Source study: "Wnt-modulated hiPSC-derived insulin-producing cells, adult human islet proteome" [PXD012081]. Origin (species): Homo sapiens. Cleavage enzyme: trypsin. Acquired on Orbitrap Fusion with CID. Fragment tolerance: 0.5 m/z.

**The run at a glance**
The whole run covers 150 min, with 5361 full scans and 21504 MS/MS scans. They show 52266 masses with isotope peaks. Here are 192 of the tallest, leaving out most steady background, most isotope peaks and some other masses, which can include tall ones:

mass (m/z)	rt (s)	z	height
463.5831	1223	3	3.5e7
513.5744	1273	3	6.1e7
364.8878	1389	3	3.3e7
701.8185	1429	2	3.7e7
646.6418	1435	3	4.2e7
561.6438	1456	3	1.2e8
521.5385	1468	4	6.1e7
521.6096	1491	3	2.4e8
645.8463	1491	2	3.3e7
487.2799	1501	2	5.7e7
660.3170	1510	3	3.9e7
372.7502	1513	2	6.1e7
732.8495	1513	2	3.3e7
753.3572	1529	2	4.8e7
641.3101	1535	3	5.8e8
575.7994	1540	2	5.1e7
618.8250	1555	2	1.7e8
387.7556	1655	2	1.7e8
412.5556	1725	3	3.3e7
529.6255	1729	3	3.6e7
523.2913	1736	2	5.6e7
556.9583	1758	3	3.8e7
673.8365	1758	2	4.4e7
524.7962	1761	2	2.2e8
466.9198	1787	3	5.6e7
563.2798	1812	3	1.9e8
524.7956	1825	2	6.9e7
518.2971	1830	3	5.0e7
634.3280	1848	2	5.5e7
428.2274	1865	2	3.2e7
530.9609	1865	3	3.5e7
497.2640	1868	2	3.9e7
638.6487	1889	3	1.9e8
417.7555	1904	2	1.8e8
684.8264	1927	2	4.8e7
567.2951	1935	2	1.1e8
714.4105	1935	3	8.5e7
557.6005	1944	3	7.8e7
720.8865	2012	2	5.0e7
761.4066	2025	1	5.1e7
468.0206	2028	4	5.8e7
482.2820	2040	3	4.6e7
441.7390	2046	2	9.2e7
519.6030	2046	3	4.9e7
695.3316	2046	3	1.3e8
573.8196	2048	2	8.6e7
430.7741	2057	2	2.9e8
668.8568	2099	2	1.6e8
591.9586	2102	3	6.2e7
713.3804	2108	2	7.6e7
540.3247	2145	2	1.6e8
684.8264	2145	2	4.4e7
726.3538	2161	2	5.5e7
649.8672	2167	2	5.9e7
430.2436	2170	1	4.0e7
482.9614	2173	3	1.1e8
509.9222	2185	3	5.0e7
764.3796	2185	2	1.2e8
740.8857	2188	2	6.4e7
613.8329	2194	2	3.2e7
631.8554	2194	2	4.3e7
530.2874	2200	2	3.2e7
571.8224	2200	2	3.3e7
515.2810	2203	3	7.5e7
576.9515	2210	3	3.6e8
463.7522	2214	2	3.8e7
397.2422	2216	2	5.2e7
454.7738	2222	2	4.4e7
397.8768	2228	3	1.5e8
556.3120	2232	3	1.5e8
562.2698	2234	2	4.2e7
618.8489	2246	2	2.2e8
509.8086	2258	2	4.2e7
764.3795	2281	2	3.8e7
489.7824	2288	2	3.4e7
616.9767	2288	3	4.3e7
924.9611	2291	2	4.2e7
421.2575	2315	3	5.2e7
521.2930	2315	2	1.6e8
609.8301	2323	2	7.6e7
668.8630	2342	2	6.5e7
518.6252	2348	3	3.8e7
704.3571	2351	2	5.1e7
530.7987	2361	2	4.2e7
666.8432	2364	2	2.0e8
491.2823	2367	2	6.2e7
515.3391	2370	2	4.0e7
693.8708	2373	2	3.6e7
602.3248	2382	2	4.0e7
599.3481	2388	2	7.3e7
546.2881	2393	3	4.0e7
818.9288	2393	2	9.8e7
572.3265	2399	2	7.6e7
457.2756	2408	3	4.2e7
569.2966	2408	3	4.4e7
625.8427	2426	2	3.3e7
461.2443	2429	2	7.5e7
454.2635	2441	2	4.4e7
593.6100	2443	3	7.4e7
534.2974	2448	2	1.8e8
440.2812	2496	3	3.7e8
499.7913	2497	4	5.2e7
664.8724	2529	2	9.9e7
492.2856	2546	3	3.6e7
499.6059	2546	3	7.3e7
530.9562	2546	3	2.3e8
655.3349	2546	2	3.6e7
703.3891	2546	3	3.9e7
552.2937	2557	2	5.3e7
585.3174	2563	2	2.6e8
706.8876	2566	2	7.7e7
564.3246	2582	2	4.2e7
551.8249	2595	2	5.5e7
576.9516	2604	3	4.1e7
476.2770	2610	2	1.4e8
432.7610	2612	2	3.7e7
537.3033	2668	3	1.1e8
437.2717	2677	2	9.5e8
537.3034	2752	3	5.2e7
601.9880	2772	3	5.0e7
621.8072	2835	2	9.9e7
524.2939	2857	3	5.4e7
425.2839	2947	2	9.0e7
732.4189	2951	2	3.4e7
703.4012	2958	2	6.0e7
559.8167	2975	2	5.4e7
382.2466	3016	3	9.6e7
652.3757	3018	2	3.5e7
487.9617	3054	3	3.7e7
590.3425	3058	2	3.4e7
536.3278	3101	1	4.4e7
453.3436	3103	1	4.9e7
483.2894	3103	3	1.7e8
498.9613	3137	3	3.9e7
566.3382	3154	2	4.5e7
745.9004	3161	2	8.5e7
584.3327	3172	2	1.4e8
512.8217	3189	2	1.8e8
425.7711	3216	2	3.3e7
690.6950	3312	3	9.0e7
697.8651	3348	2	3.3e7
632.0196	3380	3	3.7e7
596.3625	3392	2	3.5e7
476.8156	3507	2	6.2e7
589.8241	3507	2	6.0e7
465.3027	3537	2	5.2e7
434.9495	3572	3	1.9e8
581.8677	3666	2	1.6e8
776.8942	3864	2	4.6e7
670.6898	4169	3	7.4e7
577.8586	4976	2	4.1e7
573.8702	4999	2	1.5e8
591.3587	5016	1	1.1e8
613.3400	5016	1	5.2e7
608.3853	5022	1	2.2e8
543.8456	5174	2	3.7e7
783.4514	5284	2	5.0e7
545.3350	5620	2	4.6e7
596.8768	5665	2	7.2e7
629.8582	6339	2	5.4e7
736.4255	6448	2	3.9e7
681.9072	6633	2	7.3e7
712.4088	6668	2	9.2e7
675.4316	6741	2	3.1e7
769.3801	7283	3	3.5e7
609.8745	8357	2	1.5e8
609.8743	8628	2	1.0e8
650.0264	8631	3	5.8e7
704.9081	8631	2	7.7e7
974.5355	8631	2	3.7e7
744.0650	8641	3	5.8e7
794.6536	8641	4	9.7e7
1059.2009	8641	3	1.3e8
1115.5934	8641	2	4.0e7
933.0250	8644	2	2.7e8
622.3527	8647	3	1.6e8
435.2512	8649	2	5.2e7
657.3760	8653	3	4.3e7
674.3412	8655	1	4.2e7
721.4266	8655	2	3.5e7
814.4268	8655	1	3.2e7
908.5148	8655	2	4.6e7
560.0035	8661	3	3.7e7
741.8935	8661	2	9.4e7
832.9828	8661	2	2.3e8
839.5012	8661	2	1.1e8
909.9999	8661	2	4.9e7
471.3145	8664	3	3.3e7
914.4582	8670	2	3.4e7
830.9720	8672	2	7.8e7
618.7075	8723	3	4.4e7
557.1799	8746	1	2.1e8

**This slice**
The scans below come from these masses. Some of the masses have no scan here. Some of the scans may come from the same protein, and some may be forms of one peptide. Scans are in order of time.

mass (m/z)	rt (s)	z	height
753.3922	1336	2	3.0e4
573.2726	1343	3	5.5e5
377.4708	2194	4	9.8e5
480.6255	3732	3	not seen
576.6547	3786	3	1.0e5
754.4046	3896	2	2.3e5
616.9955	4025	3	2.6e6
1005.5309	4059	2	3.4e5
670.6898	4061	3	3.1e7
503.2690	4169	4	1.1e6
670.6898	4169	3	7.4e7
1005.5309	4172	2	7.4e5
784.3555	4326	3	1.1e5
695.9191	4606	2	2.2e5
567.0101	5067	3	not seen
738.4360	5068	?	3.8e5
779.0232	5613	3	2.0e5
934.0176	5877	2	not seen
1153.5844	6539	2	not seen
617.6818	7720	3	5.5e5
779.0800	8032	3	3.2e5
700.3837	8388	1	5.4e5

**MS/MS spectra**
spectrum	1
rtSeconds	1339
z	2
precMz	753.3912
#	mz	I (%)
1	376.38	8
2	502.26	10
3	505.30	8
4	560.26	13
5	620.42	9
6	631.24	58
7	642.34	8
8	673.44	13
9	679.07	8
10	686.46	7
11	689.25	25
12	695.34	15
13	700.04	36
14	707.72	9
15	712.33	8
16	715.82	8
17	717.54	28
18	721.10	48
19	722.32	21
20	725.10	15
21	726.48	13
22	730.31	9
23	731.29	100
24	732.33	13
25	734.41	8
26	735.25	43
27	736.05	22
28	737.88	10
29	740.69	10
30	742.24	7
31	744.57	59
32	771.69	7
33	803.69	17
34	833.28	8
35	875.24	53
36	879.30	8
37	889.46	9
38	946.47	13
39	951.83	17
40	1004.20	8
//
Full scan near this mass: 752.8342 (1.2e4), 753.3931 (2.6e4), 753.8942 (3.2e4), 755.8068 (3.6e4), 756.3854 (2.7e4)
Assignment: [TMT6plex]-ASTALSN[Deamidated]EQQAR [0.40]
From: Nucleoprotein TPR (TPR, P12270), if the peptide is right
Interpreted peaks: p-H2O^2 744.57 | y5 631.24 | b4 560.26 | b5 673.44 | y8 946.47 | y4 502.26 | y7 833.28

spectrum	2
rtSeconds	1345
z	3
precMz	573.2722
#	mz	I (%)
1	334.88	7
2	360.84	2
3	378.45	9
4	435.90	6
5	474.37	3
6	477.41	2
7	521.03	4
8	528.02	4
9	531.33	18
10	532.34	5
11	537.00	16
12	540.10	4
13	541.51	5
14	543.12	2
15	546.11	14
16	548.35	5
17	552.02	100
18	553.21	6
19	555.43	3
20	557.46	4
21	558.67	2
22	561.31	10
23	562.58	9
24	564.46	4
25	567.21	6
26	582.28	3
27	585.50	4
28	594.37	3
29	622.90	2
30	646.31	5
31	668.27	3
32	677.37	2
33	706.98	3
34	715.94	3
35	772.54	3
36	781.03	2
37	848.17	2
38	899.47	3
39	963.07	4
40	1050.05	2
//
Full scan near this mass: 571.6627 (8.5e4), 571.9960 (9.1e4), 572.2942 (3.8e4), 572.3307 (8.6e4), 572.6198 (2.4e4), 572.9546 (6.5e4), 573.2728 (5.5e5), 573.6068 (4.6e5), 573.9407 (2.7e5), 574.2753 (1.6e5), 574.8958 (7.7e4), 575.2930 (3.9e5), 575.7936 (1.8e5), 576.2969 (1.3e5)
Assignment: [TMT6plex]-GPM[Oxidation]DSDDSHGSVLR [0.99]
From: ATP-dependent (S)-NAD(P)H-hydrate dehydratase (NAXD, Q8IW45)
Interpreted peaks: y5 or b3 531.33 | y10^2 537.00 | y7^2 378.45 | y8^2 435.90 | b4 646.31 | b13^2 772.54 | y4 474.37 | b12^2 715.94 | b10^2 622.90

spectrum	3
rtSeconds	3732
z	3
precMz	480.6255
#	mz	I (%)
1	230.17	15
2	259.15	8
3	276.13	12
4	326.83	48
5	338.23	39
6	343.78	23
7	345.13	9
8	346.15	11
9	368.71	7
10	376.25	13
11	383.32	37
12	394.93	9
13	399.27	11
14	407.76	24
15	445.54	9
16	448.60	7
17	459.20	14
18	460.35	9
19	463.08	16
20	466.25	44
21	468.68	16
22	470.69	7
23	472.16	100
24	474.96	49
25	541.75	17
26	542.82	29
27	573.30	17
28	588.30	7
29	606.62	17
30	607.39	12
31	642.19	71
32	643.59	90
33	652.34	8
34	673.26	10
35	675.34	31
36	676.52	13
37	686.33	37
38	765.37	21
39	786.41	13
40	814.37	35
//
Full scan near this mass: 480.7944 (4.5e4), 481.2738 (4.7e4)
Assignment: [TMT6plex]-EGVHLPTTK[TMT6plex] [0.95]
From: Trinucleotide repeat-containing gene 18 protein (TNRC18, O15417)
Interpreted peaks: p-H2O^3 474.96 | b4^2 326.83 | y4^2 338.23 | b5^2 383.32 | y4 675.34 | b5 765.37 | y8^2 541.75 | y2-H2O 459.20 | y1 376.25 | y4 iso1 676.52 | y5^2 394.93 | b4 652.34

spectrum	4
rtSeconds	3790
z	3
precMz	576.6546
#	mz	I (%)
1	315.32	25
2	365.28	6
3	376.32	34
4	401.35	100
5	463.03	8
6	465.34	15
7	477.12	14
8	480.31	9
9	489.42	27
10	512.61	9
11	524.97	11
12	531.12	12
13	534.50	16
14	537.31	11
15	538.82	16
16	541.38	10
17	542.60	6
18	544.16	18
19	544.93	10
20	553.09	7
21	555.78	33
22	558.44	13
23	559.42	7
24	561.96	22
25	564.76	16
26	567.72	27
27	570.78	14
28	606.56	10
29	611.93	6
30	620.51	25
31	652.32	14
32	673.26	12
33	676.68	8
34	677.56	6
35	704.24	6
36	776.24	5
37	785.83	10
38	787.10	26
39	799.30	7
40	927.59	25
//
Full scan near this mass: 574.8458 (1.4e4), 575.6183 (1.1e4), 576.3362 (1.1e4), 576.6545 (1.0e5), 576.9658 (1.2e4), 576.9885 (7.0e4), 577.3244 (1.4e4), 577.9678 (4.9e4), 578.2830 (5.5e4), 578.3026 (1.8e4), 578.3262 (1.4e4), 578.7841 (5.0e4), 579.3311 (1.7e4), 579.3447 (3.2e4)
Assignment: [TMT6plex]-RQDGDQFYIK[TMT6plex] [0.99]
From: Cellular retinoic acid-binding protein 1 (CRABP1, P29762)
Interpreted peaks: b5^2 401.35 | y1 376.32 | y2 489.42 | b8^2 620.51 | b3^2 315.32 | y5 927.59 | b7^2 538.82 | b6^2 465.34 | y3 652.32 | p-H2O^3 570.78

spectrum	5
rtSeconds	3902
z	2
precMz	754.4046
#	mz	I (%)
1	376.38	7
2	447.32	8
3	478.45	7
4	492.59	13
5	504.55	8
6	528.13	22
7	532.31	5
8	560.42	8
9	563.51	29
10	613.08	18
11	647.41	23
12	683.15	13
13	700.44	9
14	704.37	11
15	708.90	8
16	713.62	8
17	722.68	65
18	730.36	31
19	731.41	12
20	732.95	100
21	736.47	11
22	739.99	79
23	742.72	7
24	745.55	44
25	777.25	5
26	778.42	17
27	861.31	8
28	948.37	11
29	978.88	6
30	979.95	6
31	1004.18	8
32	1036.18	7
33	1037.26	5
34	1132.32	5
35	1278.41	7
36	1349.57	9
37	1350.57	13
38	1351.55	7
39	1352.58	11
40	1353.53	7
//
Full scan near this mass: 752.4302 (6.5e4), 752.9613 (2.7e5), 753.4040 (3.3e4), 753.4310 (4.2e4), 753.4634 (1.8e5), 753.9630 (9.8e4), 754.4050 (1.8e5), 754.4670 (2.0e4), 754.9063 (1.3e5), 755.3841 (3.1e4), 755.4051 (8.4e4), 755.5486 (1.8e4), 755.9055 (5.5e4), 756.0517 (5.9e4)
Assignment: [TMT6plex]-GC[Carbamidomethyl]ISMPEQK[TMT6plex] [0.99]
From: Nuclear receptor coactivator 4 (NCOA4, Q13772)
Interpreted peaks: p-H2O^2 745.55 | y4 730.36 | b4 647.41 | b5 778.42 | y4 iso1 731.41 | y6 948.37 | y2 504.55 | y5 861.31 | b2 447.32 | b3 560.42 | y1 376.38 | b8 1132.32 | a3 532.31

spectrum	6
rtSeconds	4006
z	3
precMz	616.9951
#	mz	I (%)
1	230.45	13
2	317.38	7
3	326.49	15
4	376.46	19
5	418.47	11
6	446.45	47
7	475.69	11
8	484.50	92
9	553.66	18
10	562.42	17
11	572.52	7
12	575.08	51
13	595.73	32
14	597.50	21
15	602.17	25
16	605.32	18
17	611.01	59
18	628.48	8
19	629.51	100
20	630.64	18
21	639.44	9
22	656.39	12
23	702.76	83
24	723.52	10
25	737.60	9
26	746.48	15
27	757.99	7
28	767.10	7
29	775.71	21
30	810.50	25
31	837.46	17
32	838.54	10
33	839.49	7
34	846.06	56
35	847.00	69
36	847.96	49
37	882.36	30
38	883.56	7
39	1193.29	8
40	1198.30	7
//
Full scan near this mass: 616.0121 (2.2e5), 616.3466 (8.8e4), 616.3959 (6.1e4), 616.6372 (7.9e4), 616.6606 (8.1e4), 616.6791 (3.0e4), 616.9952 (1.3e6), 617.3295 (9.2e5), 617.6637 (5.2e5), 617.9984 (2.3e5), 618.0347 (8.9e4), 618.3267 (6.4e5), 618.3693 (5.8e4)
Assignment: none found

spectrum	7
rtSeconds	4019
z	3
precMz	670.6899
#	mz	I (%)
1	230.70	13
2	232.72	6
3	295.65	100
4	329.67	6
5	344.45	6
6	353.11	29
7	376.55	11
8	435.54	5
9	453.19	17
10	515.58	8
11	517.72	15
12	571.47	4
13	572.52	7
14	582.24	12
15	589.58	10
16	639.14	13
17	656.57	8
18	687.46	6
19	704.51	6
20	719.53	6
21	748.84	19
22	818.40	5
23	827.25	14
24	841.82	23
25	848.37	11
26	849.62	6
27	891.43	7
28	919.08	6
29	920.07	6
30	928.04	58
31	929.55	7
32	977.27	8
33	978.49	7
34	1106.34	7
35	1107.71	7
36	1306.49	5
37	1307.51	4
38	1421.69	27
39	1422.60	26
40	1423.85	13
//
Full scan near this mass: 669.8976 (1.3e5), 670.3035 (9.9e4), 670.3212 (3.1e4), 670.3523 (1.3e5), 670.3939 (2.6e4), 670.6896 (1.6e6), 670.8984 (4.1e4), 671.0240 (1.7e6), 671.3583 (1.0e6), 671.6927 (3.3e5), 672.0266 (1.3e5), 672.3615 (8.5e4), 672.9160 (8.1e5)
Assignment: [TMT6plex]-VGEGFEEETVDGRK[TMT6plex] [0.99]
From: Cellular retinoic acid-binding protein 1 (CRABP1, P29762)
Interpreted peaks: y3^2 295.65 | y4^2 353.11 | b11 1421.69 | b11 iso1 1422.60 | y13^2 841.82 | y11^2 748.84 | y6^2 453.19 | y7^2 517.72 | y8^2 582.24 | y1 376.55 | b6 848.37 | y3 589.58 | b3 or y2-NH3 515.58 | y4 704.51 | b5 719.53 | y4-NH3 687.46 | b10 1306.49 | b10 iso1 1307.51 | y3-H2O 571.47

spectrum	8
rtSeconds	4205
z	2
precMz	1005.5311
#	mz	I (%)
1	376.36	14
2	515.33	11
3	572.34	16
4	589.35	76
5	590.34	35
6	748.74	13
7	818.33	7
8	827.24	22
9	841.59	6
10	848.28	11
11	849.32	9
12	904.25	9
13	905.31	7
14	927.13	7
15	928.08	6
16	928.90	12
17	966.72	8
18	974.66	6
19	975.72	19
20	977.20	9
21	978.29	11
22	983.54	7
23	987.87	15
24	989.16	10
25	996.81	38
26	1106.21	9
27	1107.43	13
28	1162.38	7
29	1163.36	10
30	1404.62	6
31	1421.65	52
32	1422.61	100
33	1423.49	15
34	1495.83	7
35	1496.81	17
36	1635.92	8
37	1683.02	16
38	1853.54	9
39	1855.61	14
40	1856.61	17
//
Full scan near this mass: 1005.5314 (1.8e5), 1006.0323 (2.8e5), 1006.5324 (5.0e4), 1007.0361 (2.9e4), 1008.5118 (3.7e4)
Same neutral mass as scan 7, at another charge, but 3 min later. Recurring here: that scan's b6, b11, y1, y3, y11^2 and y13^2.
Assignment: [TMT6plex]-VGEGFEEETVDGRK[TMT6plex] [0.99]
From: Cellular retinoic acid-binding protein 1 (CRABP1, P29762)
Interpreted peaks: y3 589.35 | b11 1421.65 | p-H2O^2 996.81 | y3 iso1 590.34 | b4 572.34 | y1 376.36 | y11^2 748.74 | b3 515.33 | b6 848.28 | b7 977.20 | y6 904.25 | y11 1495.83 | y8 1162.38 | b11-NH3 1404.62 | y13^2 841.59

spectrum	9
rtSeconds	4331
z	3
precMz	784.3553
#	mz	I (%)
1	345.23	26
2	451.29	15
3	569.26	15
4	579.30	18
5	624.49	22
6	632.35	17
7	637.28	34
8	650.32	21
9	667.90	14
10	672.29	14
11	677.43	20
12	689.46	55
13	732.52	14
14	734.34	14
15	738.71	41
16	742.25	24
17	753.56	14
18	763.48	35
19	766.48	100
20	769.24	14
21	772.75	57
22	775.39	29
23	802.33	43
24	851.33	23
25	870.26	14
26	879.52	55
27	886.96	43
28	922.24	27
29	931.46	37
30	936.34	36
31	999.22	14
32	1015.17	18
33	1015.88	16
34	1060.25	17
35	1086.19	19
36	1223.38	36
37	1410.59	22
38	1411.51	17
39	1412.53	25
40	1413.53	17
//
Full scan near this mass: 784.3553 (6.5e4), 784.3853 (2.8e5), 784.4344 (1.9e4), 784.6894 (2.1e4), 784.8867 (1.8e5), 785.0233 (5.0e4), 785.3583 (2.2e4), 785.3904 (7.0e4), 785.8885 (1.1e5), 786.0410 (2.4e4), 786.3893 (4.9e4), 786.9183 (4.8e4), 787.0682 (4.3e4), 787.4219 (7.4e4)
Assignment: [TMT6plex]-EM[Oxidation]VEGMGGTQSEQYQEFR [0.45]; else [TMT6plex]-EMVEGM[Oxidation]GGTQSEQYQEFR [0.45]
Localization is not certain.
From: Phosphatidylinositol 3-kinase catalytic subunit type 3 (PIK3C3, Q8NEB9)
Interpreted peaks for the first candidate: b14^2 886.96 | b6 922.24 | y12-NH3 1412.53 | y5 742.25 | y8 1086.19 | y4 579.30 | b16^2 1015.17 | y12-NH3 iso1 1413.53 | y3 451.29 | b9^2 569.26 | b4 734.34 | b11-H2O^2 667.90 | y7 999.22 | y6 870.26

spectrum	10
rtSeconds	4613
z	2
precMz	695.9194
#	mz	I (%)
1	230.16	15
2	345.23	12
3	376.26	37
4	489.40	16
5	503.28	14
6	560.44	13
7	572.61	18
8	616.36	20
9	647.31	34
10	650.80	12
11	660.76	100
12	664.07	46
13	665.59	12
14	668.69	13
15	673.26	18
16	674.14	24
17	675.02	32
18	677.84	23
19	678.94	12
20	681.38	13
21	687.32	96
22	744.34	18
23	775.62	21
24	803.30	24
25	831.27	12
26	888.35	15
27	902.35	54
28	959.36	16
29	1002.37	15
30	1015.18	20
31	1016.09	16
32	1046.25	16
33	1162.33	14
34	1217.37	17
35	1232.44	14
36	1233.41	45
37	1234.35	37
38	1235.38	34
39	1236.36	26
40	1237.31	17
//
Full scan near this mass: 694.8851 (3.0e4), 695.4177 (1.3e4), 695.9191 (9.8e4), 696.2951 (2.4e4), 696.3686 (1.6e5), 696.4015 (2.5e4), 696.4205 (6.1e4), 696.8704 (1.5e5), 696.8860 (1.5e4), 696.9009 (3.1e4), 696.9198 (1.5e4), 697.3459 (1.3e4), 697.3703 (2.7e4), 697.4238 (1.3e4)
Assignment: [TMT6plex]-DSALQSALK[TMT6plex] [0.99]
From: Pentatricopeptide repeat-containing protein 1, mitochondrial (PTCD1, O75127)
Interpreted peaks: p-H2O^2 687.32 | b7 902.35 | y1 376.26 | y4 647.31 | y5 775.62 | b4 616.36 | b5 744.34 | y2 489.40 | y7 959.36 | y6 888.35 | b3 503.28 | y3 560.44 | b1 345.23 | b6 831.27

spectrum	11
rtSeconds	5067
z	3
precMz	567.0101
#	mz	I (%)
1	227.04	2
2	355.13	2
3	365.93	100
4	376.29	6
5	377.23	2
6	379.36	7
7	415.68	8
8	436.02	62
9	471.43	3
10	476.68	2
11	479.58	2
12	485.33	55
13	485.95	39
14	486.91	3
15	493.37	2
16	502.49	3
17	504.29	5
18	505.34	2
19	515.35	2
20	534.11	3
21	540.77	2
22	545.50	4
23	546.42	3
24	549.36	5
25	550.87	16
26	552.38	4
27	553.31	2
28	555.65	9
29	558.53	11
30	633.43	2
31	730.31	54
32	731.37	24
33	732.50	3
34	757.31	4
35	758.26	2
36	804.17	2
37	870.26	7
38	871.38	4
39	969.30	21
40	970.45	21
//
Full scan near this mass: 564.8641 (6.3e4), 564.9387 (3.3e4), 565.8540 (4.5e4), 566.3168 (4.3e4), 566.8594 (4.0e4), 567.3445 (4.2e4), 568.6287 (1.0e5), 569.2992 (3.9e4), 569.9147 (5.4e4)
Assignment: [TMT6plex]-AQSQLLVPEQK[TMT6plex] [0.99]
From: Inositol polyphosphate 5-phosphatase OCRL (OCRL, Q01968)
Interpreted peaks: y4^2 365.93 | b6^2 436.02 | b7^2 485.33 | y4 730.31 | y4 iso1 731.37 | b7 969.30 | y5^2 415.68 | b5^2 379.36 | b6 870.26 | y1 376.29 | y2 504.29 | b5 757.31 | b6 iso1 871.38 | b5 iso1 758.26 | y1 iso1 377.23

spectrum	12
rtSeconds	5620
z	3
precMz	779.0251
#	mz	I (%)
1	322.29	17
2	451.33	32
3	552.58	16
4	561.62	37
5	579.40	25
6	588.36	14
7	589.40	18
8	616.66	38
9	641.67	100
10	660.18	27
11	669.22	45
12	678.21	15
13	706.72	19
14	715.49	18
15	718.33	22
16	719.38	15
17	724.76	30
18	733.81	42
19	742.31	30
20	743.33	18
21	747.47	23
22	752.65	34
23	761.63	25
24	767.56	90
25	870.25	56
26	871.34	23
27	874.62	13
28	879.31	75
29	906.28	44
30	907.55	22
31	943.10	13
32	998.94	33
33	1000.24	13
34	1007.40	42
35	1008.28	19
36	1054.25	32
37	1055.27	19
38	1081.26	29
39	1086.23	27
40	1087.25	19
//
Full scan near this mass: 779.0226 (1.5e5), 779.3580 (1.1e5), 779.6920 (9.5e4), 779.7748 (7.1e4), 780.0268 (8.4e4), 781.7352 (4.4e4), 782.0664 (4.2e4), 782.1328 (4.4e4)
Assignment: [TMT6plex]-EMVEGMGGTQSEQYQEFR [0.99]
From: Phosphatidylinositol 3-kinase catalytic subunit type 3 (PIK3C3, Q8NEB9)
Interpreted peaks: b14^2 879.31 | y6 870.25 | b11^2 669.22 | b6 906.28 | b12^2 733.81 | b16^2 1007.40 | b9^2 561.62 | y3 451.33 | y5 742.31 | b17^2 1081.26 | y8 1086.23 | y4 579.40 | y6 iso1 871.34 | b4 718.33 | y8 iso1 1087.25 | y5 iso1 743.33 | y12^2 715.49 | b3 589.40 | y2 322.29 | b15^2 943.10

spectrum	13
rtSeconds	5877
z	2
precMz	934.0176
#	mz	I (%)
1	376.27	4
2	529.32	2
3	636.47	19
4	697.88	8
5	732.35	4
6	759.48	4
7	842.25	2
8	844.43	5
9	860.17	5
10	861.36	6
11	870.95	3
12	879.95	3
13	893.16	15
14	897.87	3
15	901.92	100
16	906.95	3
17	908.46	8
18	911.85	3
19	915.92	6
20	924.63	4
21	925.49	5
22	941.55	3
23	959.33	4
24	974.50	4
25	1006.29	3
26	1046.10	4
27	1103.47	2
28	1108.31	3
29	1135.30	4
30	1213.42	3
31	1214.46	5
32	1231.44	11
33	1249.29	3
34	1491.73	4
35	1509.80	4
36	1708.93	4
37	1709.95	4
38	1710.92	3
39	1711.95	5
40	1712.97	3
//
Assignment: [TMT6plex]-DIATETVGTGIM[Oxidation]GK[TMT6plex] [0.90]
From: Inositol polyphosphate 5-phosphatase OCRL (OCRL, Q01968)
Interpreted peaks: y7 908.46 | b13 1491.73 | y5-H2O 732.35 | b5 759.48 | b7 959.33 | y1 376.27 | b7-H2O 941.55 | b6-H2O 842.25 | b3 529.32

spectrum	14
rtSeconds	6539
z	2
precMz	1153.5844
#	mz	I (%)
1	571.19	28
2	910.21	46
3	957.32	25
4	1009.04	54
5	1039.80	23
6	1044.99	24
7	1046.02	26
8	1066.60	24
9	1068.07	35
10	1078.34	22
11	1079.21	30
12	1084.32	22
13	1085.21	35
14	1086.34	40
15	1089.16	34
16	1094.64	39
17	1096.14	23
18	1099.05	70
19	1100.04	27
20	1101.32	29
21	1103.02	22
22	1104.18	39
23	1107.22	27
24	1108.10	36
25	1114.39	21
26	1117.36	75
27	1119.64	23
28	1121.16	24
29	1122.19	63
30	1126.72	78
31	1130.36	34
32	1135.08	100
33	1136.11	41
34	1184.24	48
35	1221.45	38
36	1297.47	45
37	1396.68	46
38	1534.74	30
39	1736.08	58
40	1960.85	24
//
Assignment: [TMT6plex]-DILSNGQQVLVC[Carbamidomethyl]SQEGSSR [0.90]
From: ATP-dependent (S)-NAD(P)H-hydrate dehydratase (NAXD, Q8IW45)
Interpreted peaks: y10 1122.19 | y9 1009.04 | b9 1184.24 | b11 1396.68 | y8 910.21 | b10 1297.47 | y11 1221.45 | b8 1085.21 | y14 1534.74 | b3 571.19 | b7 957.32

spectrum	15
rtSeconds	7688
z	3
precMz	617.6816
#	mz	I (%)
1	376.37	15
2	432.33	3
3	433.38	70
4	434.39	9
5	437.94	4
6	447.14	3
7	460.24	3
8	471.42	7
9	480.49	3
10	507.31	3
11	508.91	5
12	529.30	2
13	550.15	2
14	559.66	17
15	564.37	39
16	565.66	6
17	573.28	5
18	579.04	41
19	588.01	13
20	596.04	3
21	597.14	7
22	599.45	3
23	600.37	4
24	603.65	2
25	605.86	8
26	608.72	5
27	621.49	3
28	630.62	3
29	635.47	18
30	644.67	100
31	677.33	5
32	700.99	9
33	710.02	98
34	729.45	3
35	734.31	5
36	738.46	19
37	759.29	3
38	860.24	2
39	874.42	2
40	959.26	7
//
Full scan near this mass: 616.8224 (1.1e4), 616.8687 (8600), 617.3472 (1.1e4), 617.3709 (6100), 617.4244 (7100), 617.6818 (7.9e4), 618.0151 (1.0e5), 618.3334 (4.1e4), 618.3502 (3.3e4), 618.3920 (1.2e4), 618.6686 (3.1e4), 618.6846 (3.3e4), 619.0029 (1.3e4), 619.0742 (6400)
Compared with scan 13, the neutral mass is about 16.00 Da lighter. Shared peaks include that scan's b3, b5 and y1.
Assignment: [TMT6plex]-DIATETVGTGIMGK[TMT6plex] [0.99]
From: Inositol polyphosphate 5-phosphatase OCRL (OCRL, Q01968)
Interpreted peaks: b11^2 644.67 | b12^2 710.02 | y2 433.38 | b10-H2O^2 579.04 | y3 564.37 | b13^2 738.46 | b11-H2O^2 635.47 | b9^2 559.66 | y1 376.37 | b10^2 588.01 | y2 iso1 434.39 | b12-H2O^2 700.99 | y4 677.33 | b8^2 508.91 | b7^2 480.49 | b5 759.29 | b3 529.30

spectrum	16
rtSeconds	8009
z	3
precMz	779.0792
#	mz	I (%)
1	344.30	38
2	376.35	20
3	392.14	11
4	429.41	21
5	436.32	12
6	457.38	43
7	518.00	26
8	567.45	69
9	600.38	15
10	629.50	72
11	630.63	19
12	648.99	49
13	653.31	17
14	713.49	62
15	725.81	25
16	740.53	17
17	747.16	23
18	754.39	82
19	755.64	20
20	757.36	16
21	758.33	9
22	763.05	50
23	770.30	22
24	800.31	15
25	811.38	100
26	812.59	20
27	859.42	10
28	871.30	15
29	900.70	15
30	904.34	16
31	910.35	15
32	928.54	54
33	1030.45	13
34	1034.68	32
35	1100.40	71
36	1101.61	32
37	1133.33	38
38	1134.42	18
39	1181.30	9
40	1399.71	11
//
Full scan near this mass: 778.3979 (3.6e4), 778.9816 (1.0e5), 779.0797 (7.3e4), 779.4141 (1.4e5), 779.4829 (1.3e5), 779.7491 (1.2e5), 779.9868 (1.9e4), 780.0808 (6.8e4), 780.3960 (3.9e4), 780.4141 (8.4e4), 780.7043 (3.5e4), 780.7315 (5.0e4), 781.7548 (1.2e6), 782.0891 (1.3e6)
Assignment: [TMT6plex]-AGNLTNAYVYEVGPGPGGITR [0.90]
From: Dimethyladenosine transferase 1, mitochondrial (TFB1M, Q8WVM0)
Interpreted peaks: y9 811.38 | y8 754.39 | b9^2 or b4-H2O 567.45 | b11^2 713.49 | b12^2 763.05 | b10^2 648.99 | b9 1133.33 | b8 1034.68 | b8^2 518.00 | b9 iso1 1134.42 | y10 910.35 | y6 600.38 | b7 871.30 | b6 800.31 | b19^2 1030.45 | b7^2 436.32 | b15-H2O^2 859.42

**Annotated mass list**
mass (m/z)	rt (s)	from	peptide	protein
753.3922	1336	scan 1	[TMT6plex]-ASTALSN[Deamidated]EQQAR (only a guess)	TPR, if the peptide is right
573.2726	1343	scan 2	[TMT6plex]-GPM[Oxidation]DSDDSHGSVLR	NAXD
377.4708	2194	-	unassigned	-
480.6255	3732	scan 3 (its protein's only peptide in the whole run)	[TMT6plex]-EGVHLPTTK[TMT6plex]	TNRC18 (rests on one peptide)
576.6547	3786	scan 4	[TMT6plex]-RQDGDQFYIK[TMT6plex]	CRABP1
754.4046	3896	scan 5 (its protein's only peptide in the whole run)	[TMT6plex]-GC[Carbamidomethyl]ISMPEQK[TMT6plex]	NCOA4 (rests on one peptide)
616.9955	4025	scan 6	unassigned	-
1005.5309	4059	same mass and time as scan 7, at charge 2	[TMT6plex]-VGEGFEEETVDGRK[TMT6plex]	CRABP1
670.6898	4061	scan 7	[TMT6plex]-VGEGFEEETVDGRK[TMT6plex]	CRABP1
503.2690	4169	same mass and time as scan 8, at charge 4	[TMT6plex]-VGEGFEEETVDGRK[TMT6plex]	CRABP1
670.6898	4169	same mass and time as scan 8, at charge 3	[TMT6plex]-VGEGFEEETVDGRK[TMT6plex]	CRABP1
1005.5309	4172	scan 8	[TMT6plex]-VGEGFEEETVDGRK[TMT6plex]	CRABP1
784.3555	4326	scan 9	[TMT6plex]-EM[Oxidation]VEGMGGTQSEQYQEFR (site uncertain)	PIK3C3
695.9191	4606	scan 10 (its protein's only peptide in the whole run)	[TMT6plex]-DSALQSALK[TMT6plex]	PTCD1 (rests on one peptide)
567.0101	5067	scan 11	[TMT6plex]-AQSQLLVPEQK[TMT6plex]	OCRL
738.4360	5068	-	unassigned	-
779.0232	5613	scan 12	[TMT6plex]-EMVEGMGGTQSEQYQEFR	PIK3C3
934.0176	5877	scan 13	[TMT6plex]-DIATETVGTGIM[Oxidation]GK[TMT6plex]	OCRL
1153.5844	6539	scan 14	[TMT6plex]-DILSNGQQVLVC[Carbamidomethyl]SQEGSSR	NAXD
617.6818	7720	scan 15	[TMT6plex]-DIATETVGTGIMGK[TMT6plex]	OCRL
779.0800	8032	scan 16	[TMT6plex]-AGNLTNAYVYEVGPGPGGITR	TFB1M
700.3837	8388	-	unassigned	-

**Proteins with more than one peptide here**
- Scans 2 and 14: 2 peptides of ATP-dependent (S)-NAD(P)H-hydrate dehydratase (NAXD, Q8IW45). These scans cover residues 220-233 and 250-268 of its 347 residues.
- Scans 4, 7 and 8: 2 peptides of Cellular retinoic acid-binding protein 1 (CRABP1, P29762). These scans cover residues 45-54 and 68-81 of its 137 residues.
- Scans 11, 13 and 15: 2 peptides of Inositol polyphosphate 5-phosphatase OCRL (OCRL, Q01968). These scans cover residues 117-127 and 338-351 of its 901 residues.